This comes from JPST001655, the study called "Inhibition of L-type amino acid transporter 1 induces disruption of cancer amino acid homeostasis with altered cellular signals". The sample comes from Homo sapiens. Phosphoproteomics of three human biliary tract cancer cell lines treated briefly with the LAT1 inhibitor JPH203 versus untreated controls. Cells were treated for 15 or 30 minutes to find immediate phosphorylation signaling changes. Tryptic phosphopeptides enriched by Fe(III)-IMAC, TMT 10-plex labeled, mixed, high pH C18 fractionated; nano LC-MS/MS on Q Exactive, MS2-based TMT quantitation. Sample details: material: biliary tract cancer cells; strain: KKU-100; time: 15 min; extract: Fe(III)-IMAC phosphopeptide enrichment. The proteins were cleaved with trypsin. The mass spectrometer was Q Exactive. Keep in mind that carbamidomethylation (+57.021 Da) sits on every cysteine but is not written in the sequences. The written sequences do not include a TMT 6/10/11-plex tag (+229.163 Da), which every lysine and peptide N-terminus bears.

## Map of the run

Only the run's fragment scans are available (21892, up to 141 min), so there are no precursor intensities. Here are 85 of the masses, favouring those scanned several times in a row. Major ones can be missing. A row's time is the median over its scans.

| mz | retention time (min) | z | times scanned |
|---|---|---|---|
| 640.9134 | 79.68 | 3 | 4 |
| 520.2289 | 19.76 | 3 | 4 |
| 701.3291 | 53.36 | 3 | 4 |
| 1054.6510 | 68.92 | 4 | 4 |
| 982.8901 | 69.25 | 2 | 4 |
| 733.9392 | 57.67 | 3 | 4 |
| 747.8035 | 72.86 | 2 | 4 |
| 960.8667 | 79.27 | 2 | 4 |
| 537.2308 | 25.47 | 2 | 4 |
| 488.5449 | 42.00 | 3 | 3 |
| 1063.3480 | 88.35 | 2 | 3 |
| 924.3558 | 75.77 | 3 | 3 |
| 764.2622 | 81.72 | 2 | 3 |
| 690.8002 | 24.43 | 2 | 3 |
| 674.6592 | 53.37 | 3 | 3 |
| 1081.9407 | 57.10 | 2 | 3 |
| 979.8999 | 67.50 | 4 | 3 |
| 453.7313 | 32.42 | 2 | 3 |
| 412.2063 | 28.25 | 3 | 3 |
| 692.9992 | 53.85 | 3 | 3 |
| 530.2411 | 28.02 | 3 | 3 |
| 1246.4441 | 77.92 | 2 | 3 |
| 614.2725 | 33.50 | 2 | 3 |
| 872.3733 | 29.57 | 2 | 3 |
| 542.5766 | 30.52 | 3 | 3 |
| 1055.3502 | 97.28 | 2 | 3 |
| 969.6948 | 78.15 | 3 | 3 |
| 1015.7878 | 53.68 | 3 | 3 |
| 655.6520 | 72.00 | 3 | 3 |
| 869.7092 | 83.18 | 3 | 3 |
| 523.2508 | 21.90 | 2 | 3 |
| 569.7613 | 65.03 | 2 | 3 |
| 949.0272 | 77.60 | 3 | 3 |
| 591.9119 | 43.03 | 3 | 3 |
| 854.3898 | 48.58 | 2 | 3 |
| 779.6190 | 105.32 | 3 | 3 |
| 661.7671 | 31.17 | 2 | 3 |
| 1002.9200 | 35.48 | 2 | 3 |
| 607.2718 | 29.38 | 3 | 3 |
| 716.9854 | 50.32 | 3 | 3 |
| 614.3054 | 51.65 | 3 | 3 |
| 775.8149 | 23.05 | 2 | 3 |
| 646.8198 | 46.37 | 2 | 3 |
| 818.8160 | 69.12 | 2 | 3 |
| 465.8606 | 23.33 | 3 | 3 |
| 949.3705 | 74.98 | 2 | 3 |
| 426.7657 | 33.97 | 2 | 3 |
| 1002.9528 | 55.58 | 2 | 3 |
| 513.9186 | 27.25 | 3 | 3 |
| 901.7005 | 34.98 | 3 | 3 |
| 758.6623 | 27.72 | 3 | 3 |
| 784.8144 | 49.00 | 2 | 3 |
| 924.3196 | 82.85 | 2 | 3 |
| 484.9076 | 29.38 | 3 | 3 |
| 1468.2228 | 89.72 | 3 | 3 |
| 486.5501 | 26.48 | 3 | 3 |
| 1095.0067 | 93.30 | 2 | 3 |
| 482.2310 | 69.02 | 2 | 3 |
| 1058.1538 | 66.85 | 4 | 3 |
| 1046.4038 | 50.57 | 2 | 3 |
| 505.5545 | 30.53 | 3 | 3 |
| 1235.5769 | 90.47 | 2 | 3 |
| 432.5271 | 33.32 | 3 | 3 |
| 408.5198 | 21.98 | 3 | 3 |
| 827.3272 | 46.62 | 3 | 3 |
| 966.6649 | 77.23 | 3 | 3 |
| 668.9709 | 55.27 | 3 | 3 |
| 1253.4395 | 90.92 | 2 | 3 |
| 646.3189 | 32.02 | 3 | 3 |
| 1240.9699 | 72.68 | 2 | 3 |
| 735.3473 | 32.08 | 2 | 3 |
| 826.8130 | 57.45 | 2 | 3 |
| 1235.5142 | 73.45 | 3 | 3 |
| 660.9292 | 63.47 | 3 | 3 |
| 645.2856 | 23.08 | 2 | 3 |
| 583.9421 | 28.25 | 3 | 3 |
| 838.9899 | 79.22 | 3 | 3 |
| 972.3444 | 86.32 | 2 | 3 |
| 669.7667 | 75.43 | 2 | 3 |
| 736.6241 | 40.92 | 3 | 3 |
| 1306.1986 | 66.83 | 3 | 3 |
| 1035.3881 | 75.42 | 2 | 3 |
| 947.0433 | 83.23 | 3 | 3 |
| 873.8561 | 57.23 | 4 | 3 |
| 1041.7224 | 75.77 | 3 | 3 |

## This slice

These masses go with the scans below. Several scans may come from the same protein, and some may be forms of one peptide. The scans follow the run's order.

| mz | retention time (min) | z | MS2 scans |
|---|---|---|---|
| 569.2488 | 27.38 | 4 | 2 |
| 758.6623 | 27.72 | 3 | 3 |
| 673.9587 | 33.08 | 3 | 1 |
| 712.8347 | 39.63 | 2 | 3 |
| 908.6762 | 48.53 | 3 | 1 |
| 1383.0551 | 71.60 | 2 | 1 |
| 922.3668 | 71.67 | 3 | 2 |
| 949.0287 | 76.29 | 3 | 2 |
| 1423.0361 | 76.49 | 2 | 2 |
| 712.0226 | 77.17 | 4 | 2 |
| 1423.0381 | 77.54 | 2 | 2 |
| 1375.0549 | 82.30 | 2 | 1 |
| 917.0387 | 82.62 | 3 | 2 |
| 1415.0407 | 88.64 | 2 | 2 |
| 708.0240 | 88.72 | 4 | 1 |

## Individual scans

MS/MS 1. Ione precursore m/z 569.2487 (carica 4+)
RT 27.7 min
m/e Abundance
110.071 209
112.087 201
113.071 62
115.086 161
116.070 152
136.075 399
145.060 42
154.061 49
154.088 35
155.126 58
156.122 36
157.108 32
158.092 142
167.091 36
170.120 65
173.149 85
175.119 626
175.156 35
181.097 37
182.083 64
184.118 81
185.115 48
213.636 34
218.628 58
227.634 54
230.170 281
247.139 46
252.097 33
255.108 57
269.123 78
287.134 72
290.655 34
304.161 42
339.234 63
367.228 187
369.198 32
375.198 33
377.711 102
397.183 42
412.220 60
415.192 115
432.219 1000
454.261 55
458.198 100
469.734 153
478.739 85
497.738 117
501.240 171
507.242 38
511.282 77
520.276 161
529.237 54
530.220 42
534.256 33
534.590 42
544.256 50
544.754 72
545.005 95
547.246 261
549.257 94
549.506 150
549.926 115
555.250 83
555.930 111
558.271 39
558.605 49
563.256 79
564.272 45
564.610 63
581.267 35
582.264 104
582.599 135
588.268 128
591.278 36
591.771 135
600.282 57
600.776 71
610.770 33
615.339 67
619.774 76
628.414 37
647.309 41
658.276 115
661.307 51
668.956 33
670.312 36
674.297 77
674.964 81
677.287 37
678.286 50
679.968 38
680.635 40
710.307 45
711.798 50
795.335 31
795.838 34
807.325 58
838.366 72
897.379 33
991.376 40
Interpretation: HSGSRSDEDRY[+79.9663]QNGAER picked at isotope +1
How sure: 75%
Alternative assignments: none
Annotated peaks:
imm. H	110.071
imm. R-NH3	112.087
imm. Y	136.075
internal SG	145.060
y1-H2O	157.108
y1-NH3	158.092
y1	175.119
b1++	184.118
b2-H2O++	218.628
b2++	227.634
cleaved tag	230.170
b3-H2O++	247.139
y2-NH3	287.134
b4-H2O++	290.655
y2	304.161
a1	339.234
b1	367.228
b5-NH3++	369.198
y3	375.198
b5++	377.711
b6-H2O++	412.220
y4-NH3	415.192
y4	432.219
b2	454.261
b7-H2O++	469.734
b7++	478.739
b3	511.282
y5-NH3	529.237
b8-H2O++	534.256
b9-H2O++	591.771
b9++	600.776
b10-NH3++	670.312

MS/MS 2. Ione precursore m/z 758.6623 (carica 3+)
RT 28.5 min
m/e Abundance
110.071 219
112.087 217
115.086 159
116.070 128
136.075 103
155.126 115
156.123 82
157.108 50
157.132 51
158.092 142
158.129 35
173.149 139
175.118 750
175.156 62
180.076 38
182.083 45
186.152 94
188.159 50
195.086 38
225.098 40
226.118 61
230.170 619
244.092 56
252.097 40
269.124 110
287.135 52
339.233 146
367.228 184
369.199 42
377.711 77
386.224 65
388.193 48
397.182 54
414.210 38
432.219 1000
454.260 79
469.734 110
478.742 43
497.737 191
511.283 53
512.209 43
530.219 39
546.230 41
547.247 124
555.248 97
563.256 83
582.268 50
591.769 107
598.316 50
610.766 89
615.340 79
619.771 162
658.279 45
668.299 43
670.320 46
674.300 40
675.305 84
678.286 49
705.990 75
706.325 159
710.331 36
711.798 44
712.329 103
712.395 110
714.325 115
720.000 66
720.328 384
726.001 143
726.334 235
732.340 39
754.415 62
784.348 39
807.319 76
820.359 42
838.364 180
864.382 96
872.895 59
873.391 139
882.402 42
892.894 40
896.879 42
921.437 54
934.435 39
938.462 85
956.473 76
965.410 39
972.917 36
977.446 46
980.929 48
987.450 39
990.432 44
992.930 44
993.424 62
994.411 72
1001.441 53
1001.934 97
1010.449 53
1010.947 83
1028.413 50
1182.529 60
Interpretation: HSGSRSDEDRY[+79.9663]QNGAER picked at isotope +1
How sure: 60%
Alternative assignments: none
Annotated peaks:
imm. H	110.071
imm. R-NH3	112.087
imm. Y	136.075
y1-H2O	157.108
y1-NH3	158.092
y1	175.118
cleaved tag	230.170
y2-NH3	287.135
a1	339.233
b1	367.228
b5-NH3++	369.199
b5++	377.711
internal SGSR	388.193
y4-H2O	414.210
y4	432.219
b2	454.260
b7-H2O++	469.734
b7++	478.742
b3	511.283
b9-H2O++	591.769
b4	598.316
b5	754.415
b7-H2O	938.462
b7	956.473
b9-H2O	1182.529

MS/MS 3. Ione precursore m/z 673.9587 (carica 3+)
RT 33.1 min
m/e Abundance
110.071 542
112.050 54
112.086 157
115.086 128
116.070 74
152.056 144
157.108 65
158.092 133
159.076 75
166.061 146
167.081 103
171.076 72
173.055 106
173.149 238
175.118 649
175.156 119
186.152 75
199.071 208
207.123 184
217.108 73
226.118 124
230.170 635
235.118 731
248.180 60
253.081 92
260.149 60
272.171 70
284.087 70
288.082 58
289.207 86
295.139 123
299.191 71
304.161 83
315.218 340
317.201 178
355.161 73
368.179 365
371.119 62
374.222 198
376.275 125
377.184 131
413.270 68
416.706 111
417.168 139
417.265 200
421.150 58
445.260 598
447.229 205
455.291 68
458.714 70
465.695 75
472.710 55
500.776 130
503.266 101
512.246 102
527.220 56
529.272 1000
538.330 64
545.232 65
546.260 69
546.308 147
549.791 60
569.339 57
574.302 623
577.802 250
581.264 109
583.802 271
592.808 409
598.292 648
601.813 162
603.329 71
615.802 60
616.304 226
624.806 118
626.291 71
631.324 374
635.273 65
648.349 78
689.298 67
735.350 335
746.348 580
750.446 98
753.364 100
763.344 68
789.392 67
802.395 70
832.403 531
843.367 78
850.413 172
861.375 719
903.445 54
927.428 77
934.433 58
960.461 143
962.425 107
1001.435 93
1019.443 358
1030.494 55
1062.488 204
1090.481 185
Interpretation: SGAEGDDTGAPHS[+79.9663]PQER
How sure: 99%
Alternative assignments: none
Annotated peaks:
imm. H	110.071
imm. R-NH3	112.086
y1-H2O	157.108
y1-NH3	158.092
internal TG	159.076
internal GD	173.055
y1	175.118
internal PH-CO	207.123
internal PQ	226.118
cleaved tag	230.170
internal PH	235.118
internal GDD	288.082
a1	289.207
y2	304.161
b1	317.201
internal PQE	355.161
y6-H3PO4++	368.179
b2	374.222
y7-H3PO4++	416.706
y6++	417.168
a3	417.265
b3	445.260
y7++	465.695
y4-NH3	512.246
y4	529.272
a4	546.308
b4	574.302
y5-H3PO4	598.292
a5	603.329
b5	631.324
y6-H3PO4	735.350
b6	746.348
y7-H3PO4	832.403
b7-H2O	843.367
b7	861.375
y8-H3PO4	903.445
a8	934.433
y9-H3PO4	960.461
b8	962.425
b9	1019.443
a10	1062.488
b10	1090.481

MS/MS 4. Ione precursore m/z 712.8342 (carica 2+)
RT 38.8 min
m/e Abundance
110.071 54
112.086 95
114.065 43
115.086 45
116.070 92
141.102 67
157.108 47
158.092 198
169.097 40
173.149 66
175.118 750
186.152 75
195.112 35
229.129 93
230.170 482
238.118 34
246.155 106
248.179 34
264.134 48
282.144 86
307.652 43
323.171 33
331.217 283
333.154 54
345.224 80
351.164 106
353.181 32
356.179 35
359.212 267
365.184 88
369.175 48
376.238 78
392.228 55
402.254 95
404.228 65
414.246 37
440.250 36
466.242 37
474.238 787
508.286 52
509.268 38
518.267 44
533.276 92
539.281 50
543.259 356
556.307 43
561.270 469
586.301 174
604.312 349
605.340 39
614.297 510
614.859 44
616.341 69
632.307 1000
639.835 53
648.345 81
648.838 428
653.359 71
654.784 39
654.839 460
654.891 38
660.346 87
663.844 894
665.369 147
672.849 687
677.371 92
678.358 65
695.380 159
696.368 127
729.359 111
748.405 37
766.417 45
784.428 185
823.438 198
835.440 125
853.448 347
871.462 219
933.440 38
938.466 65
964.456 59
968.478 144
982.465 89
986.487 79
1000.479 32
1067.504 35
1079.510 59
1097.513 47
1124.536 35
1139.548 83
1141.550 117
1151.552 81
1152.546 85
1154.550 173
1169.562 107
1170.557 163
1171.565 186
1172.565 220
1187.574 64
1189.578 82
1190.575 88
Interpretation: EDSAPPSS[+79.9663]VAR
How sure: 75%
Alternative assignments: EDSAPPS[+79.9663]SVAR (20%)
Positional isomers that this scan does not fully resolve.
Annotated peaks (first sequence):
imm. R-NH3	112.086
internal AP-CO	141.102
y1-H2O	157.108
y1-NH3	158.092
internal AP	169.097
y1	175.118
internal PP	195.112
y2-NH3	229.129
cleaved tag	230.170
y2	246.155
internal PPS-H2O	264.134
internal PPS	282.144
a1	331.217
y3	345.224
internal SAPP	353.181
b1	359.212
y4-H3PO4	414.246
b2	474.238
a3	533.276
b3-H2O	543.259
b3	561.270
a4	604.312
b4-H2O	614.297
b4	632.307
precursor-H3PO4++	663.844
y7-H3PO4	695.380
b5	729.359
y8-H3PO4	766.417
y9-H3PO4	853.448
y10-H3PO4	968.478
b8-H3PO4	982.465

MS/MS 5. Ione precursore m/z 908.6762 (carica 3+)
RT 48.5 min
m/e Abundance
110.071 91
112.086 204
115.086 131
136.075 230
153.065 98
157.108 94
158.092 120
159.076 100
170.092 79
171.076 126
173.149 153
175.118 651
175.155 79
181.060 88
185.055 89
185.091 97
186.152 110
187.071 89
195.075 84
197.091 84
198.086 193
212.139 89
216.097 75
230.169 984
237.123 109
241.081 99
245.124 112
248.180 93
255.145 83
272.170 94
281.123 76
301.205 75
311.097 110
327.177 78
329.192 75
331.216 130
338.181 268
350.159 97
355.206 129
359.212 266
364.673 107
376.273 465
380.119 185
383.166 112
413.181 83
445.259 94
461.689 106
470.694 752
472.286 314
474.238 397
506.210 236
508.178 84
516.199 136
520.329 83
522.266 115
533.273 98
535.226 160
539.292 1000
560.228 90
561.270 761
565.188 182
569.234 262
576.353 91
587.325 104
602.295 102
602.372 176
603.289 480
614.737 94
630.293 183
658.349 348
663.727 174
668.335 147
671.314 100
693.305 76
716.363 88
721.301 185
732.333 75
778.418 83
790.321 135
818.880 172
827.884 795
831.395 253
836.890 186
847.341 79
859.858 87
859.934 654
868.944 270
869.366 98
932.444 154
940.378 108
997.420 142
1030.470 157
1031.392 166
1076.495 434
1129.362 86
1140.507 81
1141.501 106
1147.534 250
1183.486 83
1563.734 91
Interpretation: EDSCS[+79.9663]GS[+79.9663]DAGSAAGSTYEPSPM[+15.9949]R
How sure: 90%
Alternative assignments: none
Annotated peaks:
imm. R-NH3	112.086
imm. Y	136.075
y2-NH3++	153.065
y1-H2O	157.108
y1-NH3	158.092
y1	175.118
internal AGS-H2O	198.086
internal AGS	216.097
cleaved tag	230.169
a1	331.216
y3-CH4SO	355.206
b1	359.212
b2	474.238
a3	533.273
y5-CH4SO	539.292
b3	561.270
y5	603.289
y6-CH4SO	668.335
a4	693.305
b4	721.301
y6	732.333
b5-H3PO4	790.321
y7-CH4SO	831.395
b6-H3PO4	847.341
y8-CH4SO	932.444
y10-CH4SO	1076.495
b8-H3PO4	1129.362
y11-CH4SO	1147.534

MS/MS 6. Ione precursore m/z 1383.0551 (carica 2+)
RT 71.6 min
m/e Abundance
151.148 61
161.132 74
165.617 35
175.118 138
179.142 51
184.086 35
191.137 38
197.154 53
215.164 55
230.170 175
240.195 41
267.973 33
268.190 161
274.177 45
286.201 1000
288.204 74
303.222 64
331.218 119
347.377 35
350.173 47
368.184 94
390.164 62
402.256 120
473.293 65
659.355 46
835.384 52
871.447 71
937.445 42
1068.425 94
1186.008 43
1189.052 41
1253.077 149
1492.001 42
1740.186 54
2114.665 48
Interpretation: TAAGEYDS[+79.9663]VSES[+79.9663]EDEEM[+15.9949]LEIR
How sure: 35%
Alternative assignments: TAAGEYDS[+79.9663]VS[+79.9663]ESEDEEM[+15.9949]LEIR (30%); TAAGEYDSVS[+79.9663]ES[+79.9663]EDEEM[+15.9949]LEIR (25%)
Positional isomers that this scan does not fully resolve.
Annotated peaks (first sequence):
y1	175.118
cleaved tag	230.170
y2	288.204
a1	303.222
b1	331.218
b2	402.256
b3	473.293
b5	659.355
y7-CH4SO	871.447
b7	937.445

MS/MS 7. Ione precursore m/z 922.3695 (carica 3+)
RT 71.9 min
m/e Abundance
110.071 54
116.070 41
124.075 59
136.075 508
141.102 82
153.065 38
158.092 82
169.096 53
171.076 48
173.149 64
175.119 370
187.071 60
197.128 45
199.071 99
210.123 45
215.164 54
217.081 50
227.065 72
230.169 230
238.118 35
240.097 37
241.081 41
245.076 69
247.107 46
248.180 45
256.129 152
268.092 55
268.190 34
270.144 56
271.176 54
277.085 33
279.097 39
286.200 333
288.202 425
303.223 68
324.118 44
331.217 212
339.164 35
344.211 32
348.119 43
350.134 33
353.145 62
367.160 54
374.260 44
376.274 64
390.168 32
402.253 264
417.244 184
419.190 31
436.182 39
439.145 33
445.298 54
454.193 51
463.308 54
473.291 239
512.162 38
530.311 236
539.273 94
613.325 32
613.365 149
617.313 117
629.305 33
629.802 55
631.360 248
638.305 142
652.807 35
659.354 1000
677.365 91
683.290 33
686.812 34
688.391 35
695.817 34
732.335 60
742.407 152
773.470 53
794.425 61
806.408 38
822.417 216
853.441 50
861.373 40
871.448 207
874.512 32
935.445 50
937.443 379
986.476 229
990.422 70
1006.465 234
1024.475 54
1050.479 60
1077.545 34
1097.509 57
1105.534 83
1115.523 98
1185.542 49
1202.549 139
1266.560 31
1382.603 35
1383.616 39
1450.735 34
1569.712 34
Interpretation: TAAGEYDSVS[+79.9663]ES[+79.9663]EDEEM[+15.9949]LEIR
How sure: 85%
Alternative assignments: TAAGEYDS[+79.9663]VS[+79.9663]ESEDEEM[+15.9949]LEIR (10%)
Positional isomers that this scan does not fully resolve.
Annotated peaks (first sequence):
imm. Y	136.075
y1-NH3	158.092
y1	175.119
internal GE	187.071
internal ED-CO	217.081
internal ED-H2O	227.065
cleaved tag	230.169
internal ED	245.076
y2-NH3	271.176
internal EM[+15.9949]	277.085
internal YD	279.097
y2	288.202
a1	303.223
b1	331.217
internal GEY	350.134
a2	374.260
internal EM[+15.9949]L	390.168
b2	402.253
y3	417.244
a3	445.298
b3	473.291
b4	530.311
y5-CH4SO	613.365
a5	631.360
b5	659.354
y5	677.365
y6-CH4SO	742.407
a6	794.425
y6	806.408
b6	822.417
y7-CH4SO	871.448
y7	935.445
b7	937.443
y8-CH4SO	986.476
b8-H2O	1006.465
b8	1024.475
y8	1050.479
b9-H2O	1105.534
y9-CH4SO	1115.523

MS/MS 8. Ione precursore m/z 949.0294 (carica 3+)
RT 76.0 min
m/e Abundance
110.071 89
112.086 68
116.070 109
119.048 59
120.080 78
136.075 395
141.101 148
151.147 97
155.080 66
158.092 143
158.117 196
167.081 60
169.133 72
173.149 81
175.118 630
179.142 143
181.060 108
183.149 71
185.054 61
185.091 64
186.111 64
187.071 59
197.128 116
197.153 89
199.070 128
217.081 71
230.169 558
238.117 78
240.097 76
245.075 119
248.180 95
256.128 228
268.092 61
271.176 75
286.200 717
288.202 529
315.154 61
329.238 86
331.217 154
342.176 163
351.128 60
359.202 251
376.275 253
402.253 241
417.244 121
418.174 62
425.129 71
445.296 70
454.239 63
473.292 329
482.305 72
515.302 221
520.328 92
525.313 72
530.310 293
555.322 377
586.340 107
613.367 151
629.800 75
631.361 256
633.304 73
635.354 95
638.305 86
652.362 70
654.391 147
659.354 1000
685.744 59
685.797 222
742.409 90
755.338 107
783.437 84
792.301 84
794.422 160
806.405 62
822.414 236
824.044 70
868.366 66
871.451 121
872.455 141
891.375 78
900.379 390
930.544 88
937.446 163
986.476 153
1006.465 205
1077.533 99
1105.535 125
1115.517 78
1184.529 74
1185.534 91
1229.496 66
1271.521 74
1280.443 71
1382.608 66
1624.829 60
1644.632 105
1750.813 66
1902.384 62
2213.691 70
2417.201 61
Compared with scan 7, the neutral mass is about 79.98 Da heavier. Shared peaks include scan 7's b4, b5, b6, b7, y1, y2, y3 and y6.
Interpretation: TAAGEYDS[+79.9663]VS[+79.9663]ES[+79.9663]EDEEM[+15.9949]LEIR
How sure: 90%
Alternative assignments: none
Annotated peaks:
imm. R-NH3	112.086
imm. Y	136.075
y1-NH3	158.092
y1	175.118
cleaved tag	230.169
y2-NH3	271.176
y2	288.202
b1	331.217
b2	402.253
y3	417.244
a3	445.296
b3	473.292
b4	530.310
y5-CH4SO	613.367
a5	631.361
b5	659.354
y6-CH4SO	742.409
a6	794.422
y6	806.405
b6	822.414
y7-CH4SO	871.451
b7	937.446
y8-CH4SO	986.476
b8-H3PO4	1006.465
b9-H3PO4	1105.535
y9-CH4SO	1115.517

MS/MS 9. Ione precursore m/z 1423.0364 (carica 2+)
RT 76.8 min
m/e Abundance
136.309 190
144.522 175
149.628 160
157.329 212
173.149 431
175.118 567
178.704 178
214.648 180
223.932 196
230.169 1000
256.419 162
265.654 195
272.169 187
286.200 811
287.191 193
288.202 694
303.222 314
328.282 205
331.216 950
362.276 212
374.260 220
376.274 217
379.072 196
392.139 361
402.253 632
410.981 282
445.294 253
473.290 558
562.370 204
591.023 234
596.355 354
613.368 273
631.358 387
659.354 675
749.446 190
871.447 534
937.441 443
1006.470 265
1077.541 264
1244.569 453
The same neutral mass as scan 8, in a different charge state. The peaks in common include that scan's b1, b2, b3, b5, b7, y1 and y2.
Interpretation: TAAGEYDS[+79.9663]VS[+79.9663]ES[+79.9663]EDEEM[+15.9949]LEIR
How sure: 85%
Alternative assignments: none
Annotated peaks:
y1	175.118
cleaved tag	230.169
y2	288.202
a1	303.222
b1	331.216
a2	374.260
b2	402.253
a3	445.294
b3	473.290
y5-CH4SO	613.368
a5	631.358
b5	659.354
y7-CH4SO	871.447
b7	937.441
b8-H3PO4	1006.470

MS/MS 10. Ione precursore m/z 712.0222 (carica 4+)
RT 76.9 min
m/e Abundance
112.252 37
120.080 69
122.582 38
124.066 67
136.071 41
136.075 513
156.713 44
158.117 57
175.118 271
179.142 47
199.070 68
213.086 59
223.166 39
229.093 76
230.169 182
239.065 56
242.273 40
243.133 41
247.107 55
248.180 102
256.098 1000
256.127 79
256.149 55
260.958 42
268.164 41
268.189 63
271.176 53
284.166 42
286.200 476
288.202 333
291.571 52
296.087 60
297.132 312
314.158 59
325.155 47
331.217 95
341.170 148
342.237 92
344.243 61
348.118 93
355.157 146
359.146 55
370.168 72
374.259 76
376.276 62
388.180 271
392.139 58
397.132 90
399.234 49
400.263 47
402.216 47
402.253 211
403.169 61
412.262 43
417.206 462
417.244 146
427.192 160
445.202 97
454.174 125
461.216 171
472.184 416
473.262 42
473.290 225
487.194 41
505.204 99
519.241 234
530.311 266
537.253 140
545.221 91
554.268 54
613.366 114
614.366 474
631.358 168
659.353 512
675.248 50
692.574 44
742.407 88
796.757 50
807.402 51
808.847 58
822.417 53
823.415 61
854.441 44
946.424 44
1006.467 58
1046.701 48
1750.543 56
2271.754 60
Same neutral mass as scan 9, in a different charge state and at about the same time. The peaks in common include scan 9's b1, b2, b3, b5, y1 and y2.
Interpretation: TAAGEYDS[+79.9663]VS[+79.9663]ES[+79.9663]EDEEM[+15.9949]LEIR
How sure: 90%
Alternative assignments: none
Annotated peaks:
imm. Y	136.075
y1	175.118
cleaved tag	230.169
y2-NH3	271.176
y2	288.202
b1	331.217
a2	374.259
y3-H2O	399.234
b2	402.253
y3	417.244
b3	473.290
b4	530.311
y5-CH4SO	613.366
a5	631.358
b5	659.353
y6-CH4SO	742.407
b6	822.417
b8-H3PO4	1006.467

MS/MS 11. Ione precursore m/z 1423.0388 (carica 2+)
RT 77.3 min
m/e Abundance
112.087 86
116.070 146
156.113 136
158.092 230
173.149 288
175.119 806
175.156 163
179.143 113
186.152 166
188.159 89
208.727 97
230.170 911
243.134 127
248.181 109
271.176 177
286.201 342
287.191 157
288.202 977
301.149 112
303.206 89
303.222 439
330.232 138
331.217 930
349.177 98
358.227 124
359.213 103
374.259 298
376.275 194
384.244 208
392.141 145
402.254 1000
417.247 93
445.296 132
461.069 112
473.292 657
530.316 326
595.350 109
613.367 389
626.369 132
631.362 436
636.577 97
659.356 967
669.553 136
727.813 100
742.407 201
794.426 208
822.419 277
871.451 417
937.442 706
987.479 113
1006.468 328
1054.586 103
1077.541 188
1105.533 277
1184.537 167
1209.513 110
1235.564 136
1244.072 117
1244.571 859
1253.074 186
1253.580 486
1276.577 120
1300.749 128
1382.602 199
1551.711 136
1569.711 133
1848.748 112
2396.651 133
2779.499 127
Same neutral mass as scan 8, in a different charge state. Recurring here: scan 8's b3, b4, b5, b6, b7, y1, y2 and y3.
Interpretation: TAAGEYDS[+79.9663]VS[+79.9663]ES[+79.9663]EDEEM[+15.9949]LEIR
How sure: 95%
Alternative assignments: none
Annotated peaks:
imm. R-NH3	112.087
y1-NH3	158.092
y1	175.119
cleaved tag	230.170
internal LE	243.134
y2-NH3	271.176
y2	288.202
a1	303.222
b1	331.217
a2	374.259
b2-H2O	384.244
b2	402.254
y3	417.247
a3	445.296
b3	473.292
b4	530.316
y5-CH4SO	613.367
a5	631.362
b5	659.356
y6-CH4SO	742.407
a6	794.426
b6	822.419
y7-CH4SO	871.451
b7	937.442
b8-H3PO4	1006.468
b9-H3PO4	1105.533

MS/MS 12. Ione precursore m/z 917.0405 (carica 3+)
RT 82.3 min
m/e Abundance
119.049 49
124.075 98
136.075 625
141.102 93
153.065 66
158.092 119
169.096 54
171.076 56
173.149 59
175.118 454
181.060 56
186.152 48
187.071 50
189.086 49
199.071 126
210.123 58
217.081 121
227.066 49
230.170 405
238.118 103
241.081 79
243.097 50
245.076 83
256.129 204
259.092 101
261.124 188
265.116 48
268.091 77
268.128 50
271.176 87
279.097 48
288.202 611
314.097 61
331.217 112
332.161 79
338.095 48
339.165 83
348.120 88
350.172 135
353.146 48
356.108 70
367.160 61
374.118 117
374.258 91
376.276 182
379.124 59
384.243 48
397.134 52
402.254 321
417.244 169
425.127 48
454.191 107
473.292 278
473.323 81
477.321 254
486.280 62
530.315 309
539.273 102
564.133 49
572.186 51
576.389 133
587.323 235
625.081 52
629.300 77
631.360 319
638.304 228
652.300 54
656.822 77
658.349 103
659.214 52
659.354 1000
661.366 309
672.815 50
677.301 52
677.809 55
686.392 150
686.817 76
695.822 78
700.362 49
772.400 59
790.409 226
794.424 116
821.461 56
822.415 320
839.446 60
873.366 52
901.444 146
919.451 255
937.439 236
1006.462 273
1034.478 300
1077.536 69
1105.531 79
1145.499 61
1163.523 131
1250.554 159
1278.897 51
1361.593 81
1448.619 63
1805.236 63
Against scan 7, the neutral mass is about 15.99 Da lighter. Shared peaks include scan 7's b3, b4, b5, b6, b7, y1, y2 and y3. Moved by the same mass: that scan's y5 to 661.366, y6 to 790.409, y7 to 919.451, y8 to 1034.478.
Interpretation: TAAGEYDS[+79.9663]VS[+79.9663]ESEDEEMLEIR
How sure: 95%
Alternative assignments: none
Annotated peaks:
imm. Y	136.075
y1-NH3	158.092
y1	175.118
internal GE	187.071
internal ES-CO	189.086
internal ES-H2O	199.071
internal ES	217.081
internal ED-H2O	227.066
cleaved tag	230.170
internal EE-H2O	241.081
internal ED	245.076
internal EE	259.092
y2-NH3	271.176
internal YD	279.097
y2	288.202
b1	331.217
internal EDE-H2O	356.108
internal EDE	374.118
a2	374.258
b2-H2O	384.243
b2	402.254
y3	417.244
b3	473.292
b4	530.315
a5	631.360
b5	659.354
y5	661.366
y6-H2O	772.400
y6	790.409
a6	794.424
b6	822.415
y7-H2O	901.444
y7	919.451
b7	937.439
b8-H3PO4	1006.462
y8	1034.478
b9-H3PO4	1105.531
y9	1163.523
y10	1250.554
y11-H2O	1361.593
y12-H3PO4	1448.619

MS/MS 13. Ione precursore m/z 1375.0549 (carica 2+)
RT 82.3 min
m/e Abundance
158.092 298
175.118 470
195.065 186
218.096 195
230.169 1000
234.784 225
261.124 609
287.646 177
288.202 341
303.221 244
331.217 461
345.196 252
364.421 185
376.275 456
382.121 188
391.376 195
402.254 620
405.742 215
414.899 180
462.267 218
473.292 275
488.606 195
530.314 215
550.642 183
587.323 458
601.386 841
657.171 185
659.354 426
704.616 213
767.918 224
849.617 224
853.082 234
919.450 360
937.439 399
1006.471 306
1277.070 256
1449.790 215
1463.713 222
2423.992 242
Interpretation: TAAGEYDS[+79.9663]VS[+79.9663]ESEDEEMLEIR
How sure: 40%
Alternative assignments: TAAGEYDS[+79.9663]VSES[+79.9663]EDEEMLEIR (40%); TAAGEYDSVS[+79.9663]ES[+79.9663]EDEEMLEIR (15%)
Positional isomers that this scan does not fully resolve.
Annotated peaks (first sequence):
y1-NH3	158.092
y1	175.118
cleaved tag	230.169
y2	288.202
a1	303.221
b1	331.217
b2	402.254
b3	473.292
b4	530.314
b5	659.354
y7	919.450
b7	937.439
b8-H3PO4	1006.471

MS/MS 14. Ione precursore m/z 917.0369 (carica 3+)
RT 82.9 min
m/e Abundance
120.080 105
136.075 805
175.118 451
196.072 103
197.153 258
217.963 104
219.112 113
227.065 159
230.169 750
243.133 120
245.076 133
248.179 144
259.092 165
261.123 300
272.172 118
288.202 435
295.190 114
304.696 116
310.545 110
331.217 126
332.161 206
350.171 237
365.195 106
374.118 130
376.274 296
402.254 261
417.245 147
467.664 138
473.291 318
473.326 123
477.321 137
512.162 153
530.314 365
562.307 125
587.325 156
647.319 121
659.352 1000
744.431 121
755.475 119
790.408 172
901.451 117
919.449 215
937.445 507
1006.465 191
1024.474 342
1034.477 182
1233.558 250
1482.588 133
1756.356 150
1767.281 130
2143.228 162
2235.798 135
The same precursor as scan 12. A modification may sit on another residue here, which would move the fragments between the two sites. Recurring here: scan 12's b5, b7, y1, y2, y3, y6, y7 and y8.
Interpretation: TAAGEYDSVS[+79.9663]ES[+79.9663]EDEEMLEIR
How sure: 95%
Alternative assignments: none
Annotated peaks:
imm. Y	136.075
y1	175.118
internal ED-H2O	227.065
cleaved tag	230.169
internal LE	243.133
internal ED	245.076
internal EE	259.092
y2	288.202
b1	331.217
internal EDE	374.118
b2	402.254
y3	417.245
b3	473.291
b4	530.314
b5	659.352
y6	790.408
y7-H2O	901.451
y7	919.449
b7	937.445
b8-H2O	1006.465
b8	1024.474
y8	1034.477

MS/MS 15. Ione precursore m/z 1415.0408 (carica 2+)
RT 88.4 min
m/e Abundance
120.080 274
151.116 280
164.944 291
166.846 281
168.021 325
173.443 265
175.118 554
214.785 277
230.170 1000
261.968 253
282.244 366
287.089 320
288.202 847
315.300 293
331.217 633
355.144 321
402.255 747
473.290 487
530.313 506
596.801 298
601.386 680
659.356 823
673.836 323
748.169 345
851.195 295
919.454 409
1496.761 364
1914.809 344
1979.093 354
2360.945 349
Interpretation: TAAGEY[+79.9663]DS[+79.9663]VSES[+79.9663]EDEEMLEIR
How sure: 30%
Alternative assignments: TAAGEYDS[+79.9663]VS[+79.9663]ES[+79.9663]EDEEMLEIR (25%); TAAGEY[+79.9663]DS[+79.9663]VS[+79.9663]ESEDEEMLEIR (25%); TAAGEY[+79.9663]DSVS[+79.9663]ES[+79.9663]EDEEMLEIR (10%)
Positional isomers that this scan does not fully resolve.
Annotated peaks (first sequence):
y1	175.118
cleaved tag	230.170
y2	288.202
b1	331.217
b2	402.255
b3	473.290
b4	530.313
b5	659.356
y7	919.454

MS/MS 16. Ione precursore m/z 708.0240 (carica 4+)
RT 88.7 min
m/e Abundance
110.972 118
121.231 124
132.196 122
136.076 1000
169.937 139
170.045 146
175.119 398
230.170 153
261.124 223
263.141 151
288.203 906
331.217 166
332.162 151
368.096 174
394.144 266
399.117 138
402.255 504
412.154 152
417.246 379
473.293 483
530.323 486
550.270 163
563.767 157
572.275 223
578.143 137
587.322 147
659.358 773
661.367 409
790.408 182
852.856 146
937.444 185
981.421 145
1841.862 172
Relative to scan 12, this peptide measures about 79.97 Da heavier. Recurring here: that scan's b3, b5, b7, y1, y2, y3, y5 and y6.
Interpretation: TAAGEYDS[+79.9663]VS[+79.9663]ES[+79.9663]EDEEMLEIR
How sure: 80%
Alternative assignments: none
Annotated peaks:
imm. Y	136.076
y1	175.119
cleaved tag	230.170
y2	288.203
b1	331.217
b2	402.255
y3	417.246
b3	473.293
b5	659.358
y5	661.367
y6	790.408
b7	937.444

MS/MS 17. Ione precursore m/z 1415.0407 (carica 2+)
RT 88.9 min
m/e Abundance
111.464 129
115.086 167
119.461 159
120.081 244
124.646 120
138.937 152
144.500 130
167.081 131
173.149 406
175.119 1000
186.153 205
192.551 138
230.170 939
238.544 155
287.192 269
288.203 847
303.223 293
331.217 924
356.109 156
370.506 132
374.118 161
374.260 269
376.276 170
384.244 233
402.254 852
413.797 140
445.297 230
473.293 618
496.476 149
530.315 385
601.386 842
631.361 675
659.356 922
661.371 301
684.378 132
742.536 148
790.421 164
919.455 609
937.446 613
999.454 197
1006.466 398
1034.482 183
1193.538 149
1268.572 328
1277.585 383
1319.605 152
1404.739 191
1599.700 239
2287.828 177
Relative to scan 12, the neutral mass is about 79.97 Da heavier. Shared peaks include scan 12's b4, b5, b7, y1, y2, y5, y7 and y8.
Interpretation: TAAGEYDS[+79.9663]VS[+79.9663]ES[+79.9663]EDEEMLEIR
How sure: 98%
Alternative assignments: none
Annotated peaks:
y1	175.119
cleaved tag	230.170
y2	288.203
a1	303.223
b1	331.217
internal EDE-H2O	356.109
internal EDE	374.118
a2	374.260
b2-H2O	384.244
b2	402.254
a3	445.297
b3	473.293
b4	530.315
a5	631.361
b5	659.356
y5	661.371
y7	919.455
b7	937.446
b8-H3PO4	1006.466
y8	1034.482

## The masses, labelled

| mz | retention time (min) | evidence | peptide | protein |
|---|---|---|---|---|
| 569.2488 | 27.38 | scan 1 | HSGSRSDEDRY[+79.9663]QNGAER picked at isotope +1 (uncertain) | - |
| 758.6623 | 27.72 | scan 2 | HSGSRSDEDRY[+79.9663]QNGAER picked at isotope +1 (uncertain) | - |
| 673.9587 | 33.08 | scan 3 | SGAEGDDTGAPHS[+79.9663]PQER | HEATR6 |
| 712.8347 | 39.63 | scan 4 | EDSAPPSS[+79.9663]VAR (site uncertain) | GTPBP4 |
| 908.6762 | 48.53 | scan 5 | EDSCS[+79.9663]GS[+79.9663]DAGSAAGSTYEPSPM[+15.9949]R | HEATR6 |
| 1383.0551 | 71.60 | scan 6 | TAAGEYDS[+79.9663]VSES[+79.9663]EDEEM[+15.9949]LEIR (site uncertain) | GTPBP4 |
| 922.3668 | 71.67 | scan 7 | TAAGEYDSVS[+79.9663]ES[+79.9663]EDEEM[+15.9949]LEIR (site uncertain) | GTPBP4 |
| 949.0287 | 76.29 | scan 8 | TAAGEYDS[+79.9663]VS[+79.9663]ES[+79.9663]EDEEM[+15.9949]LEIR | GTPBP4 |
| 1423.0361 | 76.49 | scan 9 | TAAGEYDS[+79.9663]VS[+79.9663]ES[+79.9663]EDEEM[+15.9949]LEIR | GTPBP4 |
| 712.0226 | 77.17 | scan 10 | TAAGEYDS[+79.9663]VS[+79.9663]ES[+79.9663]EDEEM[+15.9949]LEIR | GTPBP4 |
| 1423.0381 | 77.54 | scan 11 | TAAGEYDS[+79.9663]VS[+79.9663]ES[+79.9663]EDEEM[+15.9949]LEIR | GTPBP4 |
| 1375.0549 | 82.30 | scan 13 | TAAGEYDS[+79.9663]VS[+79.9663]ESEDEEMLEIR (site uncertain) | GTPBP4 |
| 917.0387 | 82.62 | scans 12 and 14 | TAAGEYDSVS[+79.9663]ES[+79.9663]EDEEMLEIR | GTPBP4 |
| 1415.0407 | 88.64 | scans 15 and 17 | TAAGEYDS[+79.9663]VS[+79.9663]ES[+79.9663]EDEEMLEIR | GTPBP4 |
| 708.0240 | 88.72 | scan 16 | TAAGEYDS[+79.9663]VS[+79.9663]ES[+79.9663]EDEEMLEIR (uncertain) | GTPBP4, if the peptide is right |

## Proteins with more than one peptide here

- Scans 3 and 5: 2 peptides of HEAT repeat-containing protein 6 (HEATR6, Q6AI08). These scans cover residues 666-688 and 1112-1128 of its 1181 residues.
- Scans 4, 6, 7, 8, 9, 10, 11, 12, 13, 14, 15 and 17: 2 peptides of GTP-binding protein 4 (GTPBP4, Q9BZE4). These scans cover residues 461-481 and 556-566 of its 634 residues. Scan 16 may belong here too.